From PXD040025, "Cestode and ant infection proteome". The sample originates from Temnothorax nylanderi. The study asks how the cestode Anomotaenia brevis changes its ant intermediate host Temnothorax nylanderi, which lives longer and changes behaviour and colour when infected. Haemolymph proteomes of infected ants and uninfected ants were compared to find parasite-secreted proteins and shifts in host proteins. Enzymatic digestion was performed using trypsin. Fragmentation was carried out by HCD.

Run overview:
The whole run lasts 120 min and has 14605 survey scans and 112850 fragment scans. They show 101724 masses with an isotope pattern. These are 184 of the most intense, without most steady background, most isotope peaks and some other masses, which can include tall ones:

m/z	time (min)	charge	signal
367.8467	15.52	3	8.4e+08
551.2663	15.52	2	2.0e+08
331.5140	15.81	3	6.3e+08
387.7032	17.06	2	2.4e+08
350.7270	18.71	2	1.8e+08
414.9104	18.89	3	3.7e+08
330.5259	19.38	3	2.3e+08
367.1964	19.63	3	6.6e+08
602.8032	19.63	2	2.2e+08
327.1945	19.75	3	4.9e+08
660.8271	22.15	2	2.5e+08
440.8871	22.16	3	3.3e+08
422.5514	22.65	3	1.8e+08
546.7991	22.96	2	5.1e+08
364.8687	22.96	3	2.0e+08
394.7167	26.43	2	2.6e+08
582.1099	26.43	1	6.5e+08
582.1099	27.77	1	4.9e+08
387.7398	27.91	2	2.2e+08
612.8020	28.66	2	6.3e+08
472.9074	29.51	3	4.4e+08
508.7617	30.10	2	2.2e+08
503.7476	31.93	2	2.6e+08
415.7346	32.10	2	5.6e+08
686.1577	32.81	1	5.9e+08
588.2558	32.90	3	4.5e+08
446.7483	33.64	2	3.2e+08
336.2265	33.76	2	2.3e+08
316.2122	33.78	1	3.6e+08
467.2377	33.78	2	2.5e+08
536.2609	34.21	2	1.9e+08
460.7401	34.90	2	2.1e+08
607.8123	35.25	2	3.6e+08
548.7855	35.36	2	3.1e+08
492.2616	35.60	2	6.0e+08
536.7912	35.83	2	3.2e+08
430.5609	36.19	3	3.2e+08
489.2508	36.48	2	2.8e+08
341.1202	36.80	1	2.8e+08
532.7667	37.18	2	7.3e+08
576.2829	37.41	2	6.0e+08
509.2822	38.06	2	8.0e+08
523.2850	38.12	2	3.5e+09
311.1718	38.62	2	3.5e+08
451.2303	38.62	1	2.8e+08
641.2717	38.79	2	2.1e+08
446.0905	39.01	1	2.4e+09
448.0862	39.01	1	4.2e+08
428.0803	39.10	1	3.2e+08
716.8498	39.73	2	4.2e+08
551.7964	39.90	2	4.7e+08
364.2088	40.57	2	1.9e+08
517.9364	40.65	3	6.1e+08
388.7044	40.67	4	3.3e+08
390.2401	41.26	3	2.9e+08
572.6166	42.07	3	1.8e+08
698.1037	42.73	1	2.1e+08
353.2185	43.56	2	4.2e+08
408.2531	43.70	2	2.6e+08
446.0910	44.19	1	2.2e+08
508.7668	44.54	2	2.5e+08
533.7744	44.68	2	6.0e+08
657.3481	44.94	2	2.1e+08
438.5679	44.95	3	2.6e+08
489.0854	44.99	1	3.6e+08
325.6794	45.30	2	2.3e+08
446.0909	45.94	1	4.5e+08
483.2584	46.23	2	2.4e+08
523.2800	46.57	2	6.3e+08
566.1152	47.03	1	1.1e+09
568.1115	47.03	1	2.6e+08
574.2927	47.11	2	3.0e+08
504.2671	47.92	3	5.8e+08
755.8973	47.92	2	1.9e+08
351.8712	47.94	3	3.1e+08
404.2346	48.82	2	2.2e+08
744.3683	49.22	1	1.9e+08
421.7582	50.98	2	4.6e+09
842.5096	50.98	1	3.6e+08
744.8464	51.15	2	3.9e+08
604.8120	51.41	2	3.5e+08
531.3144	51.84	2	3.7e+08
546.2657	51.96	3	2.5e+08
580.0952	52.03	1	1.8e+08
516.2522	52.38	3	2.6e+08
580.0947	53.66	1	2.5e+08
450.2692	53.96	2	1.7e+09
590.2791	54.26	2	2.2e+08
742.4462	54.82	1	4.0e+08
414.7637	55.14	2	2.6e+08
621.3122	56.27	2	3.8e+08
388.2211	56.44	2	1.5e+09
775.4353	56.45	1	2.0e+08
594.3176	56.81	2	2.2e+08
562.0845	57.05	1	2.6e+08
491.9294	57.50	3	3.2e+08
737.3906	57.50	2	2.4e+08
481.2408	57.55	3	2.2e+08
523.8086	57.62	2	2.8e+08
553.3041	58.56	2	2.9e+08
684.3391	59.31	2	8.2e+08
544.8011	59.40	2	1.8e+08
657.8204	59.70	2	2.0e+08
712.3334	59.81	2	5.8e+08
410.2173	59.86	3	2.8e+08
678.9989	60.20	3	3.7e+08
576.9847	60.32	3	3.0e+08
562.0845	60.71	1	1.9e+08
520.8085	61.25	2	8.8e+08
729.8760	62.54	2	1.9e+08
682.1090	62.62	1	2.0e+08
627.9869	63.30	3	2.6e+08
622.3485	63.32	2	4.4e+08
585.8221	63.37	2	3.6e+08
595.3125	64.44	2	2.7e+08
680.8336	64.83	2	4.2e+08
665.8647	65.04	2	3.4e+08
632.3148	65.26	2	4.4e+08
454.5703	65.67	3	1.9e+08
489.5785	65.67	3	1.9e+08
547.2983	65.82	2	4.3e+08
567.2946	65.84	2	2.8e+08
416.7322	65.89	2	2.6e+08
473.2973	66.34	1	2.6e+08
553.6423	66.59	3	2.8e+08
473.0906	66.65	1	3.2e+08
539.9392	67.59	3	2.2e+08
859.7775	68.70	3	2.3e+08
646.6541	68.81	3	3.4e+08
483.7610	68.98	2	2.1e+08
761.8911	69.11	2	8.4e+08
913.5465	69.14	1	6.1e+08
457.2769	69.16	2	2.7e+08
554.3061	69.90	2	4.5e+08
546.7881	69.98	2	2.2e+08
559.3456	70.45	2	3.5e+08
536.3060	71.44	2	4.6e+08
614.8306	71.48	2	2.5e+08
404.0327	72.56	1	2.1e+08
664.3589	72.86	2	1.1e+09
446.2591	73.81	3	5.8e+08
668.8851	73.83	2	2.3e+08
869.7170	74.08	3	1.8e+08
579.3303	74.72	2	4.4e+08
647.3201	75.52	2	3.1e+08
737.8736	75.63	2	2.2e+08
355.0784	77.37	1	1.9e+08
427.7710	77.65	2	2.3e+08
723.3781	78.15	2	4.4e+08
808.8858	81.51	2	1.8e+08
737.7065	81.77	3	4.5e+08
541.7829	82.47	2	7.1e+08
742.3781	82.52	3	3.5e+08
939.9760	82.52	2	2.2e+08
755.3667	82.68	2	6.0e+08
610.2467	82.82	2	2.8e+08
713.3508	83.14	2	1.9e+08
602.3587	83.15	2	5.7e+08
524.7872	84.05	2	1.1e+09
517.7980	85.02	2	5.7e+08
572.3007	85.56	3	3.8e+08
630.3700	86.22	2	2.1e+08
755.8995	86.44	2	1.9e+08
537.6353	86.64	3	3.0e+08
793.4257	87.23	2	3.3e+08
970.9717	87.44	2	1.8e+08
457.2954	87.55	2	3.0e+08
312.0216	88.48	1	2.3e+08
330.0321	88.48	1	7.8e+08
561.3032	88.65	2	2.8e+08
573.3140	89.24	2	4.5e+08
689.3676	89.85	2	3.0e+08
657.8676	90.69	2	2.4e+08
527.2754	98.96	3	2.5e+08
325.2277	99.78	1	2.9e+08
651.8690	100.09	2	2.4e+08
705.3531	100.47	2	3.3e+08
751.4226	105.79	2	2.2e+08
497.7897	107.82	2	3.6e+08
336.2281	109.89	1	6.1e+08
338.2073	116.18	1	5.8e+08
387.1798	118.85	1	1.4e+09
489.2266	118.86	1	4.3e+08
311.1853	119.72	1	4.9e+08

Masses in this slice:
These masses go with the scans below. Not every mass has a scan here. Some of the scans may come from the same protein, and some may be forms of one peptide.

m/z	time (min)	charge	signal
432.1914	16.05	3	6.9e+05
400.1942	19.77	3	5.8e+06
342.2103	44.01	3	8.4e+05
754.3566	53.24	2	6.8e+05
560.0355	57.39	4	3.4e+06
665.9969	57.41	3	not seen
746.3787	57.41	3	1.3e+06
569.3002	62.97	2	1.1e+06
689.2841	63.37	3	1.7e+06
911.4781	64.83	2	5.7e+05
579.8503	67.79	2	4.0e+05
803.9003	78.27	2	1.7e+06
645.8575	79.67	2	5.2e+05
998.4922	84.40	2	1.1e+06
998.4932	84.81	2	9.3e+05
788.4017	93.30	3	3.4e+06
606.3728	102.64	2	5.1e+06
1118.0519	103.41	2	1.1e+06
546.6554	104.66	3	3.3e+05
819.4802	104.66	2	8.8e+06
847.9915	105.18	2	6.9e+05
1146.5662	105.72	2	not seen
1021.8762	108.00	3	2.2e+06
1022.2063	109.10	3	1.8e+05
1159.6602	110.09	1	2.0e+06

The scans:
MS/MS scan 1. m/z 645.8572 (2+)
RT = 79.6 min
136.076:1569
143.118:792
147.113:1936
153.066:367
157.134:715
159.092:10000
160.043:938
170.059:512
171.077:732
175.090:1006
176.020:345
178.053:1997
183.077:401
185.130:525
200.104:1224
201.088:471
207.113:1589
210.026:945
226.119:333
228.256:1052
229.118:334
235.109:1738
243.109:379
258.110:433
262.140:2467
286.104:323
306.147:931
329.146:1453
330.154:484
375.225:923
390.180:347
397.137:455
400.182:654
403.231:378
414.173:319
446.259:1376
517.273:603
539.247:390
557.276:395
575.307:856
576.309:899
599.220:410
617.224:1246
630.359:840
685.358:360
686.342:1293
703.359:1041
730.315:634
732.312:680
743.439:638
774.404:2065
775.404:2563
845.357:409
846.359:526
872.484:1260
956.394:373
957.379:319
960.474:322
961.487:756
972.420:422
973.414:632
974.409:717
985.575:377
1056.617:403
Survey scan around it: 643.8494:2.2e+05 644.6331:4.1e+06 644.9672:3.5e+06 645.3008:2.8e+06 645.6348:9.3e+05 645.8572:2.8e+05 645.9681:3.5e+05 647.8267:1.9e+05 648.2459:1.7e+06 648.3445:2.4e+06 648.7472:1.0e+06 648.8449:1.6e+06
Rank 1: AYAIELLNQGAK - very high, 99%
Peak assignments:
136.076,immonium Y
147.113,y1
207.113,a2
235.109,b2
306.147,b3
403.231,y4
517.273,y5
630.359,y6
743.439,y7
872.484,y8
985.575,y9
1056.617,y10

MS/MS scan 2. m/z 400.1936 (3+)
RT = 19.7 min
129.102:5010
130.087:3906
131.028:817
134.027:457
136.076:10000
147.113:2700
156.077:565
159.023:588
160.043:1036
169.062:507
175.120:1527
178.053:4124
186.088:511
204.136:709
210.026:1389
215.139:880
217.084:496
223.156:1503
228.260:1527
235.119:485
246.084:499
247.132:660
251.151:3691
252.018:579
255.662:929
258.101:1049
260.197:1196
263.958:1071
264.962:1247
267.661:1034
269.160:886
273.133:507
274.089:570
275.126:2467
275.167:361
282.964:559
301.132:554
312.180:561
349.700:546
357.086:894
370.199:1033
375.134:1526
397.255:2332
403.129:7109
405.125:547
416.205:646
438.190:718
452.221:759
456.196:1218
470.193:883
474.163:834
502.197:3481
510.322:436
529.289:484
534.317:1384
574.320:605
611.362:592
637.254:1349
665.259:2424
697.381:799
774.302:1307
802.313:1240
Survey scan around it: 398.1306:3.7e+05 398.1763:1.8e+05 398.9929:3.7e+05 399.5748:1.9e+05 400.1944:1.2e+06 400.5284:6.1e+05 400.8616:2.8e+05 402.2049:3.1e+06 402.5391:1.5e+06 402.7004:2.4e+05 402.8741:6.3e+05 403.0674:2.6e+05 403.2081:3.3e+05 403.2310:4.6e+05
Rank 1: M(ox)GS(-h2o)EVYHHLK - low, 50% / M(ox)GSE(-h2o)VYHHLK - very low, 35% / anything else - very low, 15%
Peak assignments (top candidate):
129.102,y1-H2O
130.087,y1-NH3
136.076,immonium Y
147.113,y1
223.156,internal HL-CO
247.132,internal HH-CO
251.151,internal HL
260.197,y2
267.661,y4 2+
273.133,internal YH-CO
274.089,b3
275.126,internal HH
301.132,internal YH
375.134,a4
397.255,y3
403.129,b4
438.190,internal YHH
470.193,b8 2+
502.197,b5
534.317,y4
665.259,b6
697.381,y5
802.313,b7

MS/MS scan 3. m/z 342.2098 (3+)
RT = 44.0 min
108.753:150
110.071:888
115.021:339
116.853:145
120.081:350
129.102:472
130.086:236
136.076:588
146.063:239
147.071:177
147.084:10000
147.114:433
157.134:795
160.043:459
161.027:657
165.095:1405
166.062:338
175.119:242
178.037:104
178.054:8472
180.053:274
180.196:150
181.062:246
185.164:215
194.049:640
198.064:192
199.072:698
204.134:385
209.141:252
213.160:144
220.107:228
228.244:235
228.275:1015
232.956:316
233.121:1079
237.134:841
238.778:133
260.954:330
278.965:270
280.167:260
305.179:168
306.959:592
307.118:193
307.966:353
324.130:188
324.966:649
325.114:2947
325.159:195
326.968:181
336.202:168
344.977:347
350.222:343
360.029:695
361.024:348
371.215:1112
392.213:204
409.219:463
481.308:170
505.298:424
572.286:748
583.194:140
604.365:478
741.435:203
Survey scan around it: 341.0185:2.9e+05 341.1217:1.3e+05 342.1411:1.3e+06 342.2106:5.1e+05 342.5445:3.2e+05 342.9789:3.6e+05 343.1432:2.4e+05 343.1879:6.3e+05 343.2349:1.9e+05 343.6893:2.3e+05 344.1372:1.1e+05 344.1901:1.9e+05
Rank 1: ALVHVLSTGK - high, 90%
Peak assignments:
110.071,immonium H
129.102,y1-H2O
130.086,y1-NH3
147.114,y1
157.134,a2
204.134,y2
305.179,y3
336.202,precursor-H2O 3+
371.215,y7 2+
392.213,y4
505.298,y5
604.365,y6
741.435,y7

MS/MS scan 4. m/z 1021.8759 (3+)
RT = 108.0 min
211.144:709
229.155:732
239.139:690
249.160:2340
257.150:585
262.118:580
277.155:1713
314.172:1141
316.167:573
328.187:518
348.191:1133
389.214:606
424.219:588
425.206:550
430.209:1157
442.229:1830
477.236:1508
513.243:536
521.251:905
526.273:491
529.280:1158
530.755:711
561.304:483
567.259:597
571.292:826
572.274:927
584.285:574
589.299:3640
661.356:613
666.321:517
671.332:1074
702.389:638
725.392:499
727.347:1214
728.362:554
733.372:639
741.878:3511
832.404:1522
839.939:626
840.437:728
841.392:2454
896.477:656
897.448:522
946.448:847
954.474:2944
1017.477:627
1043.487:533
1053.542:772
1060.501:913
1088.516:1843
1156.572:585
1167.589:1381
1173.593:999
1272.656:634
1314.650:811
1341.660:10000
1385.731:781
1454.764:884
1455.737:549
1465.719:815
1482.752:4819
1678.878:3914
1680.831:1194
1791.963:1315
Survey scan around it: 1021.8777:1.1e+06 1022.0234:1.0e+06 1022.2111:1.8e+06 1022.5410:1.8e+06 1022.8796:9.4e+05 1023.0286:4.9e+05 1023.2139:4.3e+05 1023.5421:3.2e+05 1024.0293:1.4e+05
Rank 1: YIAELAGNNNIVLPVPAFNVINGGSHAGNK - very high, 99%
Peak assignments:
211.144,internal LP
249.160,a2
262.118,internal FN
277.155,b2
314.172,internal IAE
316.167,internal PAF
348.191,b3
389.214,y4
430.209,internal PAFN
477.236,b4
526.273,y5
529.280,internal PAFNV
584.285,y12 2+
661.356,b6
727.347,y8
733.372,y15-NH3 2+
741.878,y15 2+
832.404,b8
839.939,y17 2+
840.437,y17 2+ isotope
841.392,y9
896.477,y18 2+
946.448,b9
954.474,y10
1043.487,b10-NH3
1053.542,y11
1060.501,b10
1156.572,b11-NH3
1167.589,y12
1173.593,b11
1272.656,b12
1314.650,y13
1385.731,b13
1465.719,y15-NH3
1482.752,y15
1678.878,y17
1791.963,y18

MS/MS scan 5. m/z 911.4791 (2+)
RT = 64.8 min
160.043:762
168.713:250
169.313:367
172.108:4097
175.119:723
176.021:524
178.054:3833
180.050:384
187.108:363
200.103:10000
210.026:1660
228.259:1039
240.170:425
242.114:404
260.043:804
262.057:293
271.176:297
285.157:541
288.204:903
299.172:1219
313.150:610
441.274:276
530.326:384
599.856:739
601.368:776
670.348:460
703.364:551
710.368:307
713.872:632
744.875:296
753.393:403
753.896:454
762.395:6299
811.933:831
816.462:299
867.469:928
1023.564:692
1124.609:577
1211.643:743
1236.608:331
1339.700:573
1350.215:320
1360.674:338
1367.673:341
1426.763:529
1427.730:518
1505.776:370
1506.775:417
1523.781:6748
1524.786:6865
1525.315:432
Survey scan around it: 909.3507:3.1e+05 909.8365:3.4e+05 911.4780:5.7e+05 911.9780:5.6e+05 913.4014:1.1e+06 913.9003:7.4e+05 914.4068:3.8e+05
Rank 1: (cam)-AAVPSGASTGVHEALELR - moderate, 70% / anything else - very low, 30%
Peak assignments:
172.108,a2
175.119,y1
200.103,b2
242.114,internal PSG
271.176,a3
288.204,y2
299.172,b3
313.150,internal PSGA
530.326,y4
601.368,y5
670.348,y13 2+
703.364,b15 2+
713.872,y14 2+
753.393,y15-H2O 2+
753.896,y15-H2O 2+ isotope
762.395,y15 2+
811.933,y16 2+
867.469,y7
1023.564,y9
1124.609,y10
1211.643,y11
1339.700,y13
1505.776,y15-H2O
1506.775,y15-NH3
1523.781,y15
1524.786,y15 isotope

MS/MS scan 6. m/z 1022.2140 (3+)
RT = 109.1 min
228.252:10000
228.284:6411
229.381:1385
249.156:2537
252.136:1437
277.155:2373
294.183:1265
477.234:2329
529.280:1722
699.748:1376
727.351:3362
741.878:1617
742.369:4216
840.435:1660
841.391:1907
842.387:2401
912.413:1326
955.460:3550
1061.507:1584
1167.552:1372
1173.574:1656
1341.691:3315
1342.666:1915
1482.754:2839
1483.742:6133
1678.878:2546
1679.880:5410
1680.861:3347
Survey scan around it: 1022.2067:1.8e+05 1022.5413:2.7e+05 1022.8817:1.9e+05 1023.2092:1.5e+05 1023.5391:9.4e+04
Against scan 4, the neutral mass is about 1.01 Da heavier. Shared peaks include that scan's b2, b4, b11 and y8. Moved by the same mass, divided by the ion's charge: scan 4's y9 to 842.387, y15 to 1483.742, y15 2+ to 742.369, y17 to 1679.880, y17 2+ to 840.435.
Rank 1: YIAELAGNNNIVLPVPAFNVIN(deam)GGSHAGNK - high, 85% / anything else - very low, 15%
Peak assignments:
249.156,a2
277.155,b2
294.183,internal PVP
477.234,b4
529.280,internal PAFNV
727.351,y8
742.369,y15 2+
840.435,y17 2+
842.387,y9
955.460,y10
1173.574,b11
1483.742,y15
1679.880,y17

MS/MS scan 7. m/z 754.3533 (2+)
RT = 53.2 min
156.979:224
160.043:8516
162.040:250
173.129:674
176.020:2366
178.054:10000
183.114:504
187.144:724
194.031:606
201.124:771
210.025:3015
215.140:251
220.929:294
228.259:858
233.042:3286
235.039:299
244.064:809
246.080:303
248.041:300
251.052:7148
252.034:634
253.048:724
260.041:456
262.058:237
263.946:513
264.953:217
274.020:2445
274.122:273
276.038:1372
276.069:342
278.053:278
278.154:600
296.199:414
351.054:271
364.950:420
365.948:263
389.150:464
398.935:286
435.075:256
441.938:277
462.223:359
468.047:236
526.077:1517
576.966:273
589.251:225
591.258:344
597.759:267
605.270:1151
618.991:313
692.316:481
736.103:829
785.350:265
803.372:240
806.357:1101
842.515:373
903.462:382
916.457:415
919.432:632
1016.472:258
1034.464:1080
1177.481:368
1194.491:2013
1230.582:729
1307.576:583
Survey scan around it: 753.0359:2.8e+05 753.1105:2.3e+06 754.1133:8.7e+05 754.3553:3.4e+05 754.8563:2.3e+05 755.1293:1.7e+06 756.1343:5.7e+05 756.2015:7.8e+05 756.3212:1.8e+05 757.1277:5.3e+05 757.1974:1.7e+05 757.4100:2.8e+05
Rank 1: VTIC(cam)DINTEEGEK - high, 90%
Peak assignments:
173.129,a2
183.114,b2-H2O
201.124,b2
296.199,b3-H2O
462.223,y4
591.258,y5
597.759,y10 2+
692.316,y6
806.357,y7
919.432,y8
1016.472,y9-H2O
1034.464,y9
1177.481,y10-NH3
1194.491,y10
1307.576,y11

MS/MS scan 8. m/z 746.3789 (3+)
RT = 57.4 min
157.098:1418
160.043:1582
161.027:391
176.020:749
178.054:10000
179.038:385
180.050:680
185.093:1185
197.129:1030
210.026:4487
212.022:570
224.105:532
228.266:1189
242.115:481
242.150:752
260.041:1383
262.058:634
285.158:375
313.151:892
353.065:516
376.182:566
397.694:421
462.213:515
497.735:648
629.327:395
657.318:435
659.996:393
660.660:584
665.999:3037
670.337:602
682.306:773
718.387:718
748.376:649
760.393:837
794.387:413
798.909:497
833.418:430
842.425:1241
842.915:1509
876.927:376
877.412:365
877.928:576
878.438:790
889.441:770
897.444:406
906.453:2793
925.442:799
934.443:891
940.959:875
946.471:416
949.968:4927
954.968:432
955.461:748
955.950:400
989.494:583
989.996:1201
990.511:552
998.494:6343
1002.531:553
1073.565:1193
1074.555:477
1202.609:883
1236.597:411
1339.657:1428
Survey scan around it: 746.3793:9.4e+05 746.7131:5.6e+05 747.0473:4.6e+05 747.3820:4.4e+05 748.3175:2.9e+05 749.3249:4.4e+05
Rank 1: AAVPSGASTGVHEALELRDNDK - very high, 99%
Peak assignments:
224.105,internal PSG-H2O
242.115,internal PSG
242.150,b3
313.151,internal PSGA
376.182,y3
665.999,y19 3+
670.337,y11 2+
748.376,y13 2+
760.393,y6
798.909,y14 2+
833.418,y15-H2O 2+
842.425,y15 2+
877.928,y16 2+
889.441,y7
897.444,y17-H2O 2+
906.453,y17 2+
940.959,y18-H2O 2+
949.968,y18 2+
989.494,y19-H2O 2+
989.996,y19-NH3 2+
998.494,y19 2+
1002.531,y8
1073.565,y9
1074.555,y21-H2O 2+
1202.609,y10
1339.657,y11

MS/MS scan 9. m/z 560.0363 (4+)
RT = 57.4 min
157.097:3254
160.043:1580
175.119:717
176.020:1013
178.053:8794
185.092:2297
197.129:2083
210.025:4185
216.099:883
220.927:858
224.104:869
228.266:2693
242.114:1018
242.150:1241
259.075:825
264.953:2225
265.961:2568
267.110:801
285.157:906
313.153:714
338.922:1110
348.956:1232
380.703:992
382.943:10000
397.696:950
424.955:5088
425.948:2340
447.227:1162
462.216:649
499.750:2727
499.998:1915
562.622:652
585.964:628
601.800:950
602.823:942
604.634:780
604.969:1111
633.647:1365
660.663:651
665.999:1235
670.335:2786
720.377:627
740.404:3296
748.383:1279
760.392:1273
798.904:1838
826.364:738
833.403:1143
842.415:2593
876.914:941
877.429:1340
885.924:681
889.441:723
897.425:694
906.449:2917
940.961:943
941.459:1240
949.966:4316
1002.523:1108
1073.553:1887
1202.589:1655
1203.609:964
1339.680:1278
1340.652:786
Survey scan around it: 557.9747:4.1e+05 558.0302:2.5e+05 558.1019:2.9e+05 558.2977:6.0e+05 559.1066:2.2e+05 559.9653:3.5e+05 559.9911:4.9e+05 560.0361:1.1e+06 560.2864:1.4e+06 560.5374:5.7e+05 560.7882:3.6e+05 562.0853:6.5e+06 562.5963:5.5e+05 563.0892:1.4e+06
The same neutral mass as scan 8, at another charge and at about the same time. Recurring here: that scan's y11, y11 2+, y13 2+, y14 2+, y15 2+, y17 2+, y18 2+ and y19 3+.
Rank 1: AAVPSGASTGVHEALELRDNDK - very high, 99%
Peak assignments:
216.099,internal SGA
224.104,internal PSG-H2O
242.114,internal PSG
242.150,b3
313.153,internal PSGA
380.703,y6 2+
447.227,y11 3+
499.750,y19 4+
499.998,y19 4+ isotope
601.800,y10 2+
604.634,y17 3+
604.969,y17 3+ isotope
633.647,y18 3+
665.999,y19 3+
670.335,y11 2+
748.383,y13 2+
760.392,y6
798.904,y14 2+
833.403,y15-H2O 2+
842.415,y15 2+
889.441,y7
906.449,y17 2+
940.961,y18-H2O 2+
941.459,y18-NH3 2+
949.966,y18 2+
1002.523,y8
1073.553,y9
1202.589,y10
1339.680,y11

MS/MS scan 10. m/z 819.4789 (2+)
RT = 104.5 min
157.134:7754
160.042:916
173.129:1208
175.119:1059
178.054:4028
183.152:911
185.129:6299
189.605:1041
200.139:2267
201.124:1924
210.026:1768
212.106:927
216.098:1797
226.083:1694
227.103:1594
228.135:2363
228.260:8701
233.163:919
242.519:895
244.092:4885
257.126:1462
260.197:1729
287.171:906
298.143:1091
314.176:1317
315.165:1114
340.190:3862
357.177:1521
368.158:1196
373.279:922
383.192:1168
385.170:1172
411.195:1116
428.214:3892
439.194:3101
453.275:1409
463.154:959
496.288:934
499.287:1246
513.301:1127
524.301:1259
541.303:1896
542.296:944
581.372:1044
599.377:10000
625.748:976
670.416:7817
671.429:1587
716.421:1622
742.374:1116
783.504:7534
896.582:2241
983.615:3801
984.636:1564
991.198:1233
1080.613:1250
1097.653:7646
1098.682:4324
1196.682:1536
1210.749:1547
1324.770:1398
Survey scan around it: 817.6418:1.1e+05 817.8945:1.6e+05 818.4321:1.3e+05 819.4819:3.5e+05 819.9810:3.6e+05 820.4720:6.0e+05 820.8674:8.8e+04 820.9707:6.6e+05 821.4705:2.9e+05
Rank 1: AIENINSIIAPELLK - very high, 99%
Peak assignments:
157.134,a2
173.129,internal SI-CO
185.129,b2
200.139,internal NI-CO
201.124,internal SI
216.098,internal EN-CO
226.083,internal EN-H2O
227.103,internal PE
228.135,internal NI
244.092,internal EN
260.197,y2
314.176,b3
315.165,internal INS
340.190,internal PEL
357.177,internal IEN
373.279,y3
411.195,b4-NH3
428.214,b4
513.301,a5
541.303,b5
581.372,y5-H2O
599.377,y5
670.416,y6
742.374,b7
783.504,y7
896.582,y8
983.615,y9
1097.653,y10
1210.749,y11
1324.770,y12

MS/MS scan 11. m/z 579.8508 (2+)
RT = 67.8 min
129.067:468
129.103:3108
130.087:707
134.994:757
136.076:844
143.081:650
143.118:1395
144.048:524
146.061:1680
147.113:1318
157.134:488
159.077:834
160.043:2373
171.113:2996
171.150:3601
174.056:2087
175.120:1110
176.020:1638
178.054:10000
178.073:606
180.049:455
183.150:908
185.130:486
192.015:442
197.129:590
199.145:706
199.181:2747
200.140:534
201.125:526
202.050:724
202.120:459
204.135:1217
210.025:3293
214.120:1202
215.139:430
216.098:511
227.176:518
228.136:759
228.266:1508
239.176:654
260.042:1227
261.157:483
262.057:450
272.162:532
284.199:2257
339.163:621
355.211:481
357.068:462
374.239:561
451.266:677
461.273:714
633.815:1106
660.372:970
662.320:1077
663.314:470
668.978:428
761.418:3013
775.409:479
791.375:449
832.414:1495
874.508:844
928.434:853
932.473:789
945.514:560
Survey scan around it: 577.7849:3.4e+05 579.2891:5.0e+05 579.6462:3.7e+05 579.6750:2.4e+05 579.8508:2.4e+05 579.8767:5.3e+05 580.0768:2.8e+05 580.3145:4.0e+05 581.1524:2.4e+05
Rank 1: VALITGAASGIGK with an M+1 precursor - very high, 99%
Peak assignments:
129.103,y1-H2O
130.087,y1-NH3
143.118,a2
147.113,y1
171.113,b2
204.135,y2
216.098,internal ASG
228.136,internal GIG
272.162,internal ITG
284.199,b3
374.239,y4
461.273,y5
660.372,y8
761.418,y9
874.508,y10

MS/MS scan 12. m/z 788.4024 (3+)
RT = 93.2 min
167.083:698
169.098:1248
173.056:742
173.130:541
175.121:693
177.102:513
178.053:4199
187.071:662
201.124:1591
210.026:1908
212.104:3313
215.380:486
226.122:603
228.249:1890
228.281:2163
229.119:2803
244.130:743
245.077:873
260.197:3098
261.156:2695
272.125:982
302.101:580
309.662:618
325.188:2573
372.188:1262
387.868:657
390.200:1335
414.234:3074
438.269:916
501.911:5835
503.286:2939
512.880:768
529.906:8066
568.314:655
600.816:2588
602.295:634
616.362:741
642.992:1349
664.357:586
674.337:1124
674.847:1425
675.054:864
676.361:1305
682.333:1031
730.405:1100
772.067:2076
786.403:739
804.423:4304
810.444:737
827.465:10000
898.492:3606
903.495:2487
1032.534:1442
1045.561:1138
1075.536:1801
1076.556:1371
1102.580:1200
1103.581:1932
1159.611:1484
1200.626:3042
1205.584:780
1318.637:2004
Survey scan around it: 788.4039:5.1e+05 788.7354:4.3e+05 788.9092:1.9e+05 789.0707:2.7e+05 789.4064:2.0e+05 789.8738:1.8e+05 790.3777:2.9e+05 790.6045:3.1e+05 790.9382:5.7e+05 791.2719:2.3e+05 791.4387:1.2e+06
Rank 1: KFGLDATAVGDEGGFAPNILENK - very high, 99%
Peak assignments:
244.130,y2-NH3
261.156,y2
272.125,internal VGD
325.188,internal PNI
372.188,y3-H2O
390.200,y3
414.234,y7 2+
438.269,internal PNIL
503.286,y4
616.362,y5
730.405,y6
786.403,b8-H2O
804.423,b8
810.444,y7-NH3
827.465,y7
898.492,y8
903.495,b9
1045.561,y9
1075.536,b11
1102.580,y10
1159.611,y11
1318.637,b14

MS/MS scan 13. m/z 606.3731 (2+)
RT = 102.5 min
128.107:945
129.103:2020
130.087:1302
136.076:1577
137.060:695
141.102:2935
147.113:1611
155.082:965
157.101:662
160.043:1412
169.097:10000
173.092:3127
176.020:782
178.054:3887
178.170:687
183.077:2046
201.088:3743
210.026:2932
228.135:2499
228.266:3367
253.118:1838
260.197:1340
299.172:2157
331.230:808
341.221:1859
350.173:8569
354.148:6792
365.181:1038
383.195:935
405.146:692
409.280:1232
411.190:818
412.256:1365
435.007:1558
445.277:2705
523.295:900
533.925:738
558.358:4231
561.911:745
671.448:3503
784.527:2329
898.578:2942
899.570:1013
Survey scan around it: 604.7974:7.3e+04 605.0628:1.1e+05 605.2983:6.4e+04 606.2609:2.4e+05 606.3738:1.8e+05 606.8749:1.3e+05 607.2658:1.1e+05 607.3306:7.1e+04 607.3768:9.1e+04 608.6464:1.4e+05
Rank 1: EALNLIINAIK - very high, 99%
Peak assignments:
129.103,y1-H2O
130.087,y1-NH3
147.113,y1
173.092,a2
183.077,b2-H2O
201.088,b2
260.197,y2
299.172,internal ALN
331.230,y3
341.221,internal LNL
411.190,b4-NH3
412.256,internal ALNL
445.277,y4
523.295,b5-H2O
558.358,y5
671.448,y6
784.527,y7
898.578,y8

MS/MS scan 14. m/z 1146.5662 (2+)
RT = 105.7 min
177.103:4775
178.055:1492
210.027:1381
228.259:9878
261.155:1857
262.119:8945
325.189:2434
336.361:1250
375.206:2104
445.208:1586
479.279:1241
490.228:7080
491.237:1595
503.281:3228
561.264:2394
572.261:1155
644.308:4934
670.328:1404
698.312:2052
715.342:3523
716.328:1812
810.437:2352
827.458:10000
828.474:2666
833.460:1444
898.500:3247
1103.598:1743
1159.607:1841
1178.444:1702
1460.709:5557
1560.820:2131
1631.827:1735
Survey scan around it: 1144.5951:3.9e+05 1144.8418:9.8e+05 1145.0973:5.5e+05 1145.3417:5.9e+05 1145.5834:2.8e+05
Rank 1: (cam)-FGLDATAVGDEGGFAPNILENK - low, 40% / anything else - low, 60%
Peak assignments:
177.103,a1
261.155,y2
262.119,b2
325.189,internal PNI
375.206,b3
490.228,b4
503.281,y4
561.264,b5
644.308,b6-H2O
715.342,b7-H2O
810.437,y7-NH3
827.458,y7
898.500,y8
1159.607,y11
1460.709,y14

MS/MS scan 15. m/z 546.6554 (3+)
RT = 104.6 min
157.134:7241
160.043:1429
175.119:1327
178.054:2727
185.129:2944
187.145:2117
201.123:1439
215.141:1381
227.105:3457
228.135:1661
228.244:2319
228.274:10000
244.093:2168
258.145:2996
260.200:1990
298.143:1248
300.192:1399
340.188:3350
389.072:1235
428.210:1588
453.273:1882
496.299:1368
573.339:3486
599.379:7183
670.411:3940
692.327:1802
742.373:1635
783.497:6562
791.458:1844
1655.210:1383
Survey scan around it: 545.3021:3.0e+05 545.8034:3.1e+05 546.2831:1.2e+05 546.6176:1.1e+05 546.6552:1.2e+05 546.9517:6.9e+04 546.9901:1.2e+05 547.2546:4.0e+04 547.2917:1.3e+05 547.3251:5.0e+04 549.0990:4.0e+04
The same neutral mass as scan 10, at another charge and at about the same time. Shared peaks include scan 10's b2, b4, b7, y2, y5, y6 and y7.
Rank 1: AIENINSIIAPELLK - very high, 99%
Peak assignments:
157.134,a2
185.129,b2
187.145,y3 2+
201.123,internal SI
227.105,internal PE
228.135,internal NI
244.093,internal EN
260.200,y2
300.192,y5 2+
340.188,internal PEL
428.210,b4
453.273,internal PELL
599.379,y5
670.411,y6
742.373,b7
783.497,y7

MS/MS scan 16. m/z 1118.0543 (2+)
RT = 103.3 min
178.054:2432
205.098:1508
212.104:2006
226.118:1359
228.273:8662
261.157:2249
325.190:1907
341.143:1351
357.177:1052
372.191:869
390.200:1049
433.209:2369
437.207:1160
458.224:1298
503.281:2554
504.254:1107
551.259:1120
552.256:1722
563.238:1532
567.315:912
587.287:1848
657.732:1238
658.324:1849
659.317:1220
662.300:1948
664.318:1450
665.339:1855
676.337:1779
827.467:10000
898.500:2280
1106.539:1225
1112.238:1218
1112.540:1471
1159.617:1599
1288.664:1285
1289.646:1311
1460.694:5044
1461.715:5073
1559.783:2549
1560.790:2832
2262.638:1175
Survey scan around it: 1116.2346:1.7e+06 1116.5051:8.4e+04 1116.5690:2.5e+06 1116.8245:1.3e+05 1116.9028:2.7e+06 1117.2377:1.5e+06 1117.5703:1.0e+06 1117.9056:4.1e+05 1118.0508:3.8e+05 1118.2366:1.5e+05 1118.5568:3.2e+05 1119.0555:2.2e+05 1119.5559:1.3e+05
Compared with scan 12, the neutral mass is about 128.09 Da lighter. The peaks in common include scan 12's y2, y3, y4, y7, y8 and y11. Moved by the same mass: scan 12's b8 to 676.337 (b7 here).
Rank 1: FGLDATAVGDEGGFAPNILENK - very high, 99%
Peak assignments:
205.098,b2
212.104,internal PN
261.157,y2
325.190,internal PNI
357.177,internal LEN
372.191,y3-H2O
390.200,y3
433.209,b4
503.281,y4
504.254,b5
567.315,internal PNILE
587.287,b6-H2O
658.324,b7-H2O
676.337,b7
827.467,y7
898.500,y8
1159.617,y11
1288.664,y12
1460.694,y14
1559.783,y15
1560.790,y15 isotope

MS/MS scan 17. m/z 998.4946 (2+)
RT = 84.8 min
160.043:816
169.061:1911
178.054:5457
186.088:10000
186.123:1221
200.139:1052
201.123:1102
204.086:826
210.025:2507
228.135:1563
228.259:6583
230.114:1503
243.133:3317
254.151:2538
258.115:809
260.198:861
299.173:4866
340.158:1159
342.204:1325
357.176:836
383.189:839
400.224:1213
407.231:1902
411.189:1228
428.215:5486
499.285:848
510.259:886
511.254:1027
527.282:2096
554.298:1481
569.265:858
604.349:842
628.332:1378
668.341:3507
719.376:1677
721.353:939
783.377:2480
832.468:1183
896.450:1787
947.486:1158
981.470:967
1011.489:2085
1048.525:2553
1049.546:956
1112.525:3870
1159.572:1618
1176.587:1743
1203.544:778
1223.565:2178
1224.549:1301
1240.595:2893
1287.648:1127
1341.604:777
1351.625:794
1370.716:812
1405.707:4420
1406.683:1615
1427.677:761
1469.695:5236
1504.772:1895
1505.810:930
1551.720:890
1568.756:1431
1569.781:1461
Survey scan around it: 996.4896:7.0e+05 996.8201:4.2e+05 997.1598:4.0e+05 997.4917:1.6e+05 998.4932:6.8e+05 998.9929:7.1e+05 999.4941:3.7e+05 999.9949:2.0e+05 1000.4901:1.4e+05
Rank 1: ANLEVTQQTDIDNFM(ox)LK - very high, 99%
Peak assignments:
169.061,b2-NH3
186.088,b2
200.139,internal NL-CO
201.123,internal VT
228.135,internal NL
230.114,internal TQ
243.133,internal LE
260.198,y2
299.173,b3
342.204,internal LEV
357.176,internal NLE
407.231,y3
411.189,b4-NH3
428.215,b4
499.285,a5
510.259,b5-NH3
527.282,b5
554.298,y4
604.349,y5-CH4SO
628.332,b6
668.341,y5
719.376,y6-CH4SO
783.377,y6
896.450,y7
947.486,y8-CH4SO
1011.489,y8
1048.525,y9-CH4SO
1112.525,y9
1176.587,y10-CH4SO
1223.565,y10-NH3
1240.595,y10
1351.625,y11-NH3
1405.707,y12-CH4SO
1469.695,y12
1504.772,y13-CH4SO
1551.720,y13-NH3
1568.756,y13

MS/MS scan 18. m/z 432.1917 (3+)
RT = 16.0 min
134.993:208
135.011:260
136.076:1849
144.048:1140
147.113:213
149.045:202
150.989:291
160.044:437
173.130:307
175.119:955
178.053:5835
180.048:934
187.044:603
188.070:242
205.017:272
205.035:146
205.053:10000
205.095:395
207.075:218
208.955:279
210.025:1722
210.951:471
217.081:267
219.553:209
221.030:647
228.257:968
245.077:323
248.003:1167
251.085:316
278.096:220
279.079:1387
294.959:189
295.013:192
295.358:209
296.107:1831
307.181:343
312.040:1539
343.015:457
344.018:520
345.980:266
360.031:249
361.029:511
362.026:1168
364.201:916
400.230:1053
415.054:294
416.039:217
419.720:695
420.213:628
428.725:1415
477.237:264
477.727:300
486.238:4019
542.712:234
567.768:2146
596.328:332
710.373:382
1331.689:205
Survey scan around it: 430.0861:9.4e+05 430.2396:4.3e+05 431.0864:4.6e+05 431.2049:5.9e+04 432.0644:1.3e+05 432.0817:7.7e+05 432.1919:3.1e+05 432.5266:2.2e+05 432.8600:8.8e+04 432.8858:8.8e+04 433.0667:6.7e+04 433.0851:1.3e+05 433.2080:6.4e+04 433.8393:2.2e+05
Rank 1: C(cam)YDENGRPQR - very high, 99%
Peak assignments:
136.076,immonium Y
175.119,y1
296.107,a2
307.181,y5 2+
364.201,y6 2+
400.230,y3
419.720,y7-H2O 2+
420.213,y7-NH3 2+
428.725,y7 2+
477.237,y8-H2O 2+
477.727,y8-NH3 2+
486.238,y8 2+
567.768,y9 2+
596.328,y5-NH3
710.373,y6-NH3

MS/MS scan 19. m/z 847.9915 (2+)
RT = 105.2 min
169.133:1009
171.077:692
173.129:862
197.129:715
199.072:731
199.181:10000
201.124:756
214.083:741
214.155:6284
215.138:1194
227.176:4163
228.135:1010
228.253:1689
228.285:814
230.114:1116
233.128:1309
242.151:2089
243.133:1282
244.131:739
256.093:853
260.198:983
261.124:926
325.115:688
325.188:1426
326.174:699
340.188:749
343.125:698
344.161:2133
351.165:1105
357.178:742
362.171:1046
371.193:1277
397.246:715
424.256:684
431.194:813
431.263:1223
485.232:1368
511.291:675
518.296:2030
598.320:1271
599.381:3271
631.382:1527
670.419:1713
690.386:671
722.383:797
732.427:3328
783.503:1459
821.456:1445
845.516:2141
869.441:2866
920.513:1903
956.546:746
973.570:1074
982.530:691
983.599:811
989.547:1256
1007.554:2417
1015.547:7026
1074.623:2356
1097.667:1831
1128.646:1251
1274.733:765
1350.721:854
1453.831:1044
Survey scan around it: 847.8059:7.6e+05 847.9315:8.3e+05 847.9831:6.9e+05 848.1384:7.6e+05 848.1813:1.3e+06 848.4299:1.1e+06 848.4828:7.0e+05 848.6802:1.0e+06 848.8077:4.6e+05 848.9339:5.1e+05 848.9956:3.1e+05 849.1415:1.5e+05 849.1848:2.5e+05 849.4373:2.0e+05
Compared with scan 15, the neutral mass is about 57.02 Da heavier. Shared peaks include scan 15's y2, y5, y6 and y7. Moved by the same mass: scan 15's b2 to 242.151, b4 to 485.232.
Rank 1: (cam)-AIENINSIIAPELLK - moderate, 75% / anything else - very low, 25%
Peak assignments:
214.155,a2
242.151,b2
260.198,y2
340.188,internal PEL
357.178,internal IEN
371.193,b3
485.232,b4
598.320,b5
599.381,y5
670.419,y6
783.503,y7
983.599,y9
1007.554,b9-H2O
1097.667,y10
1453.831,y13

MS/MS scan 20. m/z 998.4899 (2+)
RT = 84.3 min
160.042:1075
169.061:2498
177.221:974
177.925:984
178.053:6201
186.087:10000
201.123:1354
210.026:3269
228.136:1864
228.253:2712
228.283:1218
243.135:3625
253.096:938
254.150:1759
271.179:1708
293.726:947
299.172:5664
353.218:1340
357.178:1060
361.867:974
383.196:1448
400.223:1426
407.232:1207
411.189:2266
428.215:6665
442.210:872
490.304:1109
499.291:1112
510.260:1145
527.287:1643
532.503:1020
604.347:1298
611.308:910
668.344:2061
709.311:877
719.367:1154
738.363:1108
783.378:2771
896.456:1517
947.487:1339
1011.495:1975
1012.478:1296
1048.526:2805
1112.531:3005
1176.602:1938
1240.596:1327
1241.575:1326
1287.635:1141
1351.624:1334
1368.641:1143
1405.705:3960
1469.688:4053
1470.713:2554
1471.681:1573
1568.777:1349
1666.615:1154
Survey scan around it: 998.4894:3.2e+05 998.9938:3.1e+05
The same precursor as scan 17. Recurring here: that scan's y5, y6, y7, y8, y9, y10, y12 and y13.
Rank 1: ANLEVTQQTDIDNFM(ox)LK - very high, 99%
Peak assignments:
169.061,b2-NH3
186.087,b2
201.123,internal VT
228.136,internal NL
243.135,internal LE
271.179,a3
299.172,b3
357.178,internal NLE
407.232,y3
411.189,b4-NH3
428.215,b4
490.304,y4-CH4SO
499.291,a5
510.260,b5-NH3
527.287,b5
604.347,y5-CH4SO
611.308,b6-NH3
668.344,y5
783.378,y6
896.456,y7
947.487,y8-CH4SO
1011.495,y8
1048.526,y9-CH4SO
1112.531,y9
1240.596,y10
1351.624,y11-NH3
1368.641,y11
1405.705,y12-CH4SO
1469.688,y12
1568.777,y13

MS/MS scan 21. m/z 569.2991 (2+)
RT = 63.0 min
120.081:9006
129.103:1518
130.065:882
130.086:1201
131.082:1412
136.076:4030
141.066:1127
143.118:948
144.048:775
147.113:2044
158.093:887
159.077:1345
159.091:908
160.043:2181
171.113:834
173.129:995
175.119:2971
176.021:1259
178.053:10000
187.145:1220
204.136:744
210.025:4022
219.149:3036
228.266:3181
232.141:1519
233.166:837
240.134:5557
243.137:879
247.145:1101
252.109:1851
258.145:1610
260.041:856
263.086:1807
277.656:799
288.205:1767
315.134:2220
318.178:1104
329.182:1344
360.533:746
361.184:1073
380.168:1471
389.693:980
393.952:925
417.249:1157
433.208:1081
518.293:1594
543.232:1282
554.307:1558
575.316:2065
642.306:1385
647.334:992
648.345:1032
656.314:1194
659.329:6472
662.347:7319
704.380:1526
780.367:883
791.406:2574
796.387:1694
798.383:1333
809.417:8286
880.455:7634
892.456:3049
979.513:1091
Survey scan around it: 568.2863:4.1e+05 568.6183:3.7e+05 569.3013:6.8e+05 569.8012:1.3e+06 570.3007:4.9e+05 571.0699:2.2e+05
Rank 1: GTVAFSTLEGR - very high, 99%
Peak assignments:
120.081,immonium F
131.082,a2
141.066,b2-H2O
143.118,internal VA-CO
158.093,y1-NH3
159.077,b2
171.113,internal VA
175.119,y1
232.141,y2
240.134,b3-H2O
258.145,b3
329.182,b4
361.184,y3
575.316,y5
662.347,y6
791.406,y7-H2O
809.417,y7
880.455,y8

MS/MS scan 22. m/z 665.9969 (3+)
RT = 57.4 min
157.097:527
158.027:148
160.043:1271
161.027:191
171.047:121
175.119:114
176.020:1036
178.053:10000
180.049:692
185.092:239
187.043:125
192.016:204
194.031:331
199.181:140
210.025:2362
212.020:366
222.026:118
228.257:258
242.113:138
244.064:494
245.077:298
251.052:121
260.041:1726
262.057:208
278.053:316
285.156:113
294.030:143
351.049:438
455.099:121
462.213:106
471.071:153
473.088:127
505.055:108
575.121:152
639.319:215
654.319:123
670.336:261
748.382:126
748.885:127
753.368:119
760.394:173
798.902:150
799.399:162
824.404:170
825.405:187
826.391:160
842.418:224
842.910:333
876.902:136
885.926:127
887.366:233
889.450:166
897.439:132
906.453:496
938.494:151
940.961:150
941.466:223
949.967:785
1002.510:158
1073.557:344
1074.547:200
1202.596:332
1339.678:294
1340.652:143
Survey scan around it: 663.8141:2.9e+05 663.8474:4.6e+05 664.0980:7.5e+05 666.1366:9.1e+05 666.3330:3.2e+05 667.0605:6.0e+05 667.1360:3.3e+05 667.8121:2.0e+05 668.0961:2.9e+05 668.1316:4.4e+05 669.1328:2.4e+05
Against scan 8, the neutral mass is about 241.15 Da lighter. Shared peaks include that scan's y10, y11, y11 2+, y13 2+, y14 2+, y15 2+, y17 2+ and y18 2+.
Rank 1: PSGASTGVHEALELRDNDK - very high, 99%
Peak assignments:
157.097,a2
185.092,b2
242.113,b3
462.213,b10 2+
639.319,b8-H2O
670.336,y11 2+
748.382,y13 2+
748.885,y13 2+ isotope
760.394,y6
798.902,y14 2+
799.399,y14 2+ isotope
842.418,y15 2+
889.450,y7
897.439,y17-H2O 2+
906.453,y17 2+
940.961,y18-H2O 2+
941.466,y18-NH3 2+
949.967,y18 2+
1002.510,y8
1073.557,y9
1202.596,y10
1339.678,y11

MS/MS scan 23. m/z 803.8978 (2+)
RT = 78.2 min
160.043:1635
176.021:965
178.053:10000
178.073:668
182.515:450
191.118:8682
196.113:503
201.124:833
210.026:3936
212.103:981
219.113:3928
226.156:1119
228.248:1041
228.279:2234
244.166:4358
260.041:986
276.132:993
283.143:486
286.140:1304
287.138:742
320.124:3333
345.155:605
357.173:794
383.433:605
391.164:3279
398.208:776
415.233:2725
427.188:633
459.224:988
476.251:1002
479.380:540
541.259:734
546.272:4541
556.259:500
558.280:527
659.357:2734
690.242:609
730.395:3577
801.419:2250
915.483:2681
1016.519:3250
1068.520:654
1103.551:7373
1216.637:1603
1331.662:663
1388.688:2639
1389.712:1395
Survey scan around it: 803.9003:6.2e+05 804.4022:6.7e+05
Rank 1: unassigned

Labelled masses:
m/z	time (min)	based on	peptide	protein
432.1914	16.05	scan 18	C(cam)YDENGRPQR	Laminin subunit gamma-1-like (A0A6J1PPH9)
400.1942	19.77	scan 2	M(ox)GS(-h2o)EVYHHLK (site uncertain)	Enolase (A0A4S2KN80)
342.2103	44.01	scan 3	ALVHVLSTGK	15-hydroxyprostaglandin dehydrogenase [NAD(+)] (A0A6J1PBT0)
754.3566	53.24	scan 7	VTIC(cam)DINTEEGEK	15-hydroxyprostaglandin dehydrogenase [NAD(+)] (A0A6J1PBT0)
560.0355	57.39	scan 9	AAVPSGASTGVHEALELRDNDK	Enolase (A0A4S2KN80)
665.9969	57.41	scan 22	PSGASTGVHEALELRDNDK	Enolase (A0A4S2KN80)
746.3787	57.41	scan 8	AAVPSGASTGVHEALELRDNDK	Enolase (A0A4S2KN80)
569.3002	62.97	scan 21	GTVAFSTLEGR	Laminin subunit gamma-1-like (A0A6J1PPH9)
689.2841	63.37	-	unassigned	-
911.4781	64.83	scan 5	(cam)-AAVPSGASTGVHEALELR (uncertain)	Enolase (A0A4S2KN80), if the peptide is right
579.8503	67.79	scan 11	VALITGAASGIGK with an M+1 precursor	15-hydroxyprostaglandin dehydrogenase [NAD(+)] (A0A6J1PBT0)
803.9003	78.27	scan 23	unassigned	-
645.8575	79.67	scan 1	AYAIELLNQGAK	15-hydroxyprostaglandin dehydrogenase [NAD(+)] (A0A6J1PBT0)
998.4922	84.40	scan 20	ANLEVTQQTDIDNFM(ox)LK	Enolase (A0A4S2KN80)
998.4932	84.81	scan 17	ANLEVTQQTDIDNFM(ox)LK	Enolase (A0A4S2KN80)
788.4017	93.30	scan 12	KFGLDATAVGDEGGFAPNILENK	Enolase (A0A4S2KN80)
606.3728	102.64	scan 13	EALNLIINAIK	Enolase (A0A4S2KN80)
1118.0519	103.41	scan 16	FGLDATAVGDEGGFAPNILENK	Enolase (A0A4S2KN80)
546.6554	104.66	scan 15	AIENINSIIAPELLK	Enolase (A0A4S2KN80)
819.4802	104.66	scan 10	AIENINSIIAPELLK	Enolase (A0A4S2KN80)
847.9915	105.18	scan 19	(cam)-AIENINSIIAPELLK (uncertain)	Enolase (A0A4S2KN80), if the peptide is right
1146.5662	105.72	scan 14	(cam)-FGLDATAVGDEGGFAPNILENK (only a guess)	Enolase (A0A4S2KN80), if the peptide is right
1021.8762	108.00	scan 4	YIAELAGNNNIVLPVPAFNVINGGSHAGNK	Enolase (A0A4S2KN80)
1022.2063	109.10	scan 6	YIAELAGNNNIVLPVPAFNVIN(deam)GGSHAGNK	Enolase (A0A4S2KN80)
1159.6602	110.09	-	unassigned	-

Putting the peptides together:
- Scans 1, 3, 7 and 11: 4 peptides of 15-hydroxyprostaglandin dehydrogenase [NAD(+)] (LOC112451563, A0A6J1PBT0, Temnothorax curvispinosus). These scans cover residues 22-59 and 240-249 of its 270 residues.
- Scans 2, 4, 6, 8, 9, 10, 12, 13, 15, 16, 17, 20 and 22: 9 peptides of Enolase (DBV15_03131, A0A4S2KN80, Temnothorax longispinosus). These scans cover residues 79-100, 111-142, 179-208, 230-239 and 245-278 of its 480 residues. Scans 5, 14 and 19 may belong here too.
- Scans 18 and 21: 2 peptides of Laminin subunit gamma-1-like (LOC112454210, A0A6J1PPH9, Temnothorax curvispinosus). These scans cover residues 42-51 and 214-224 of its 858 residues.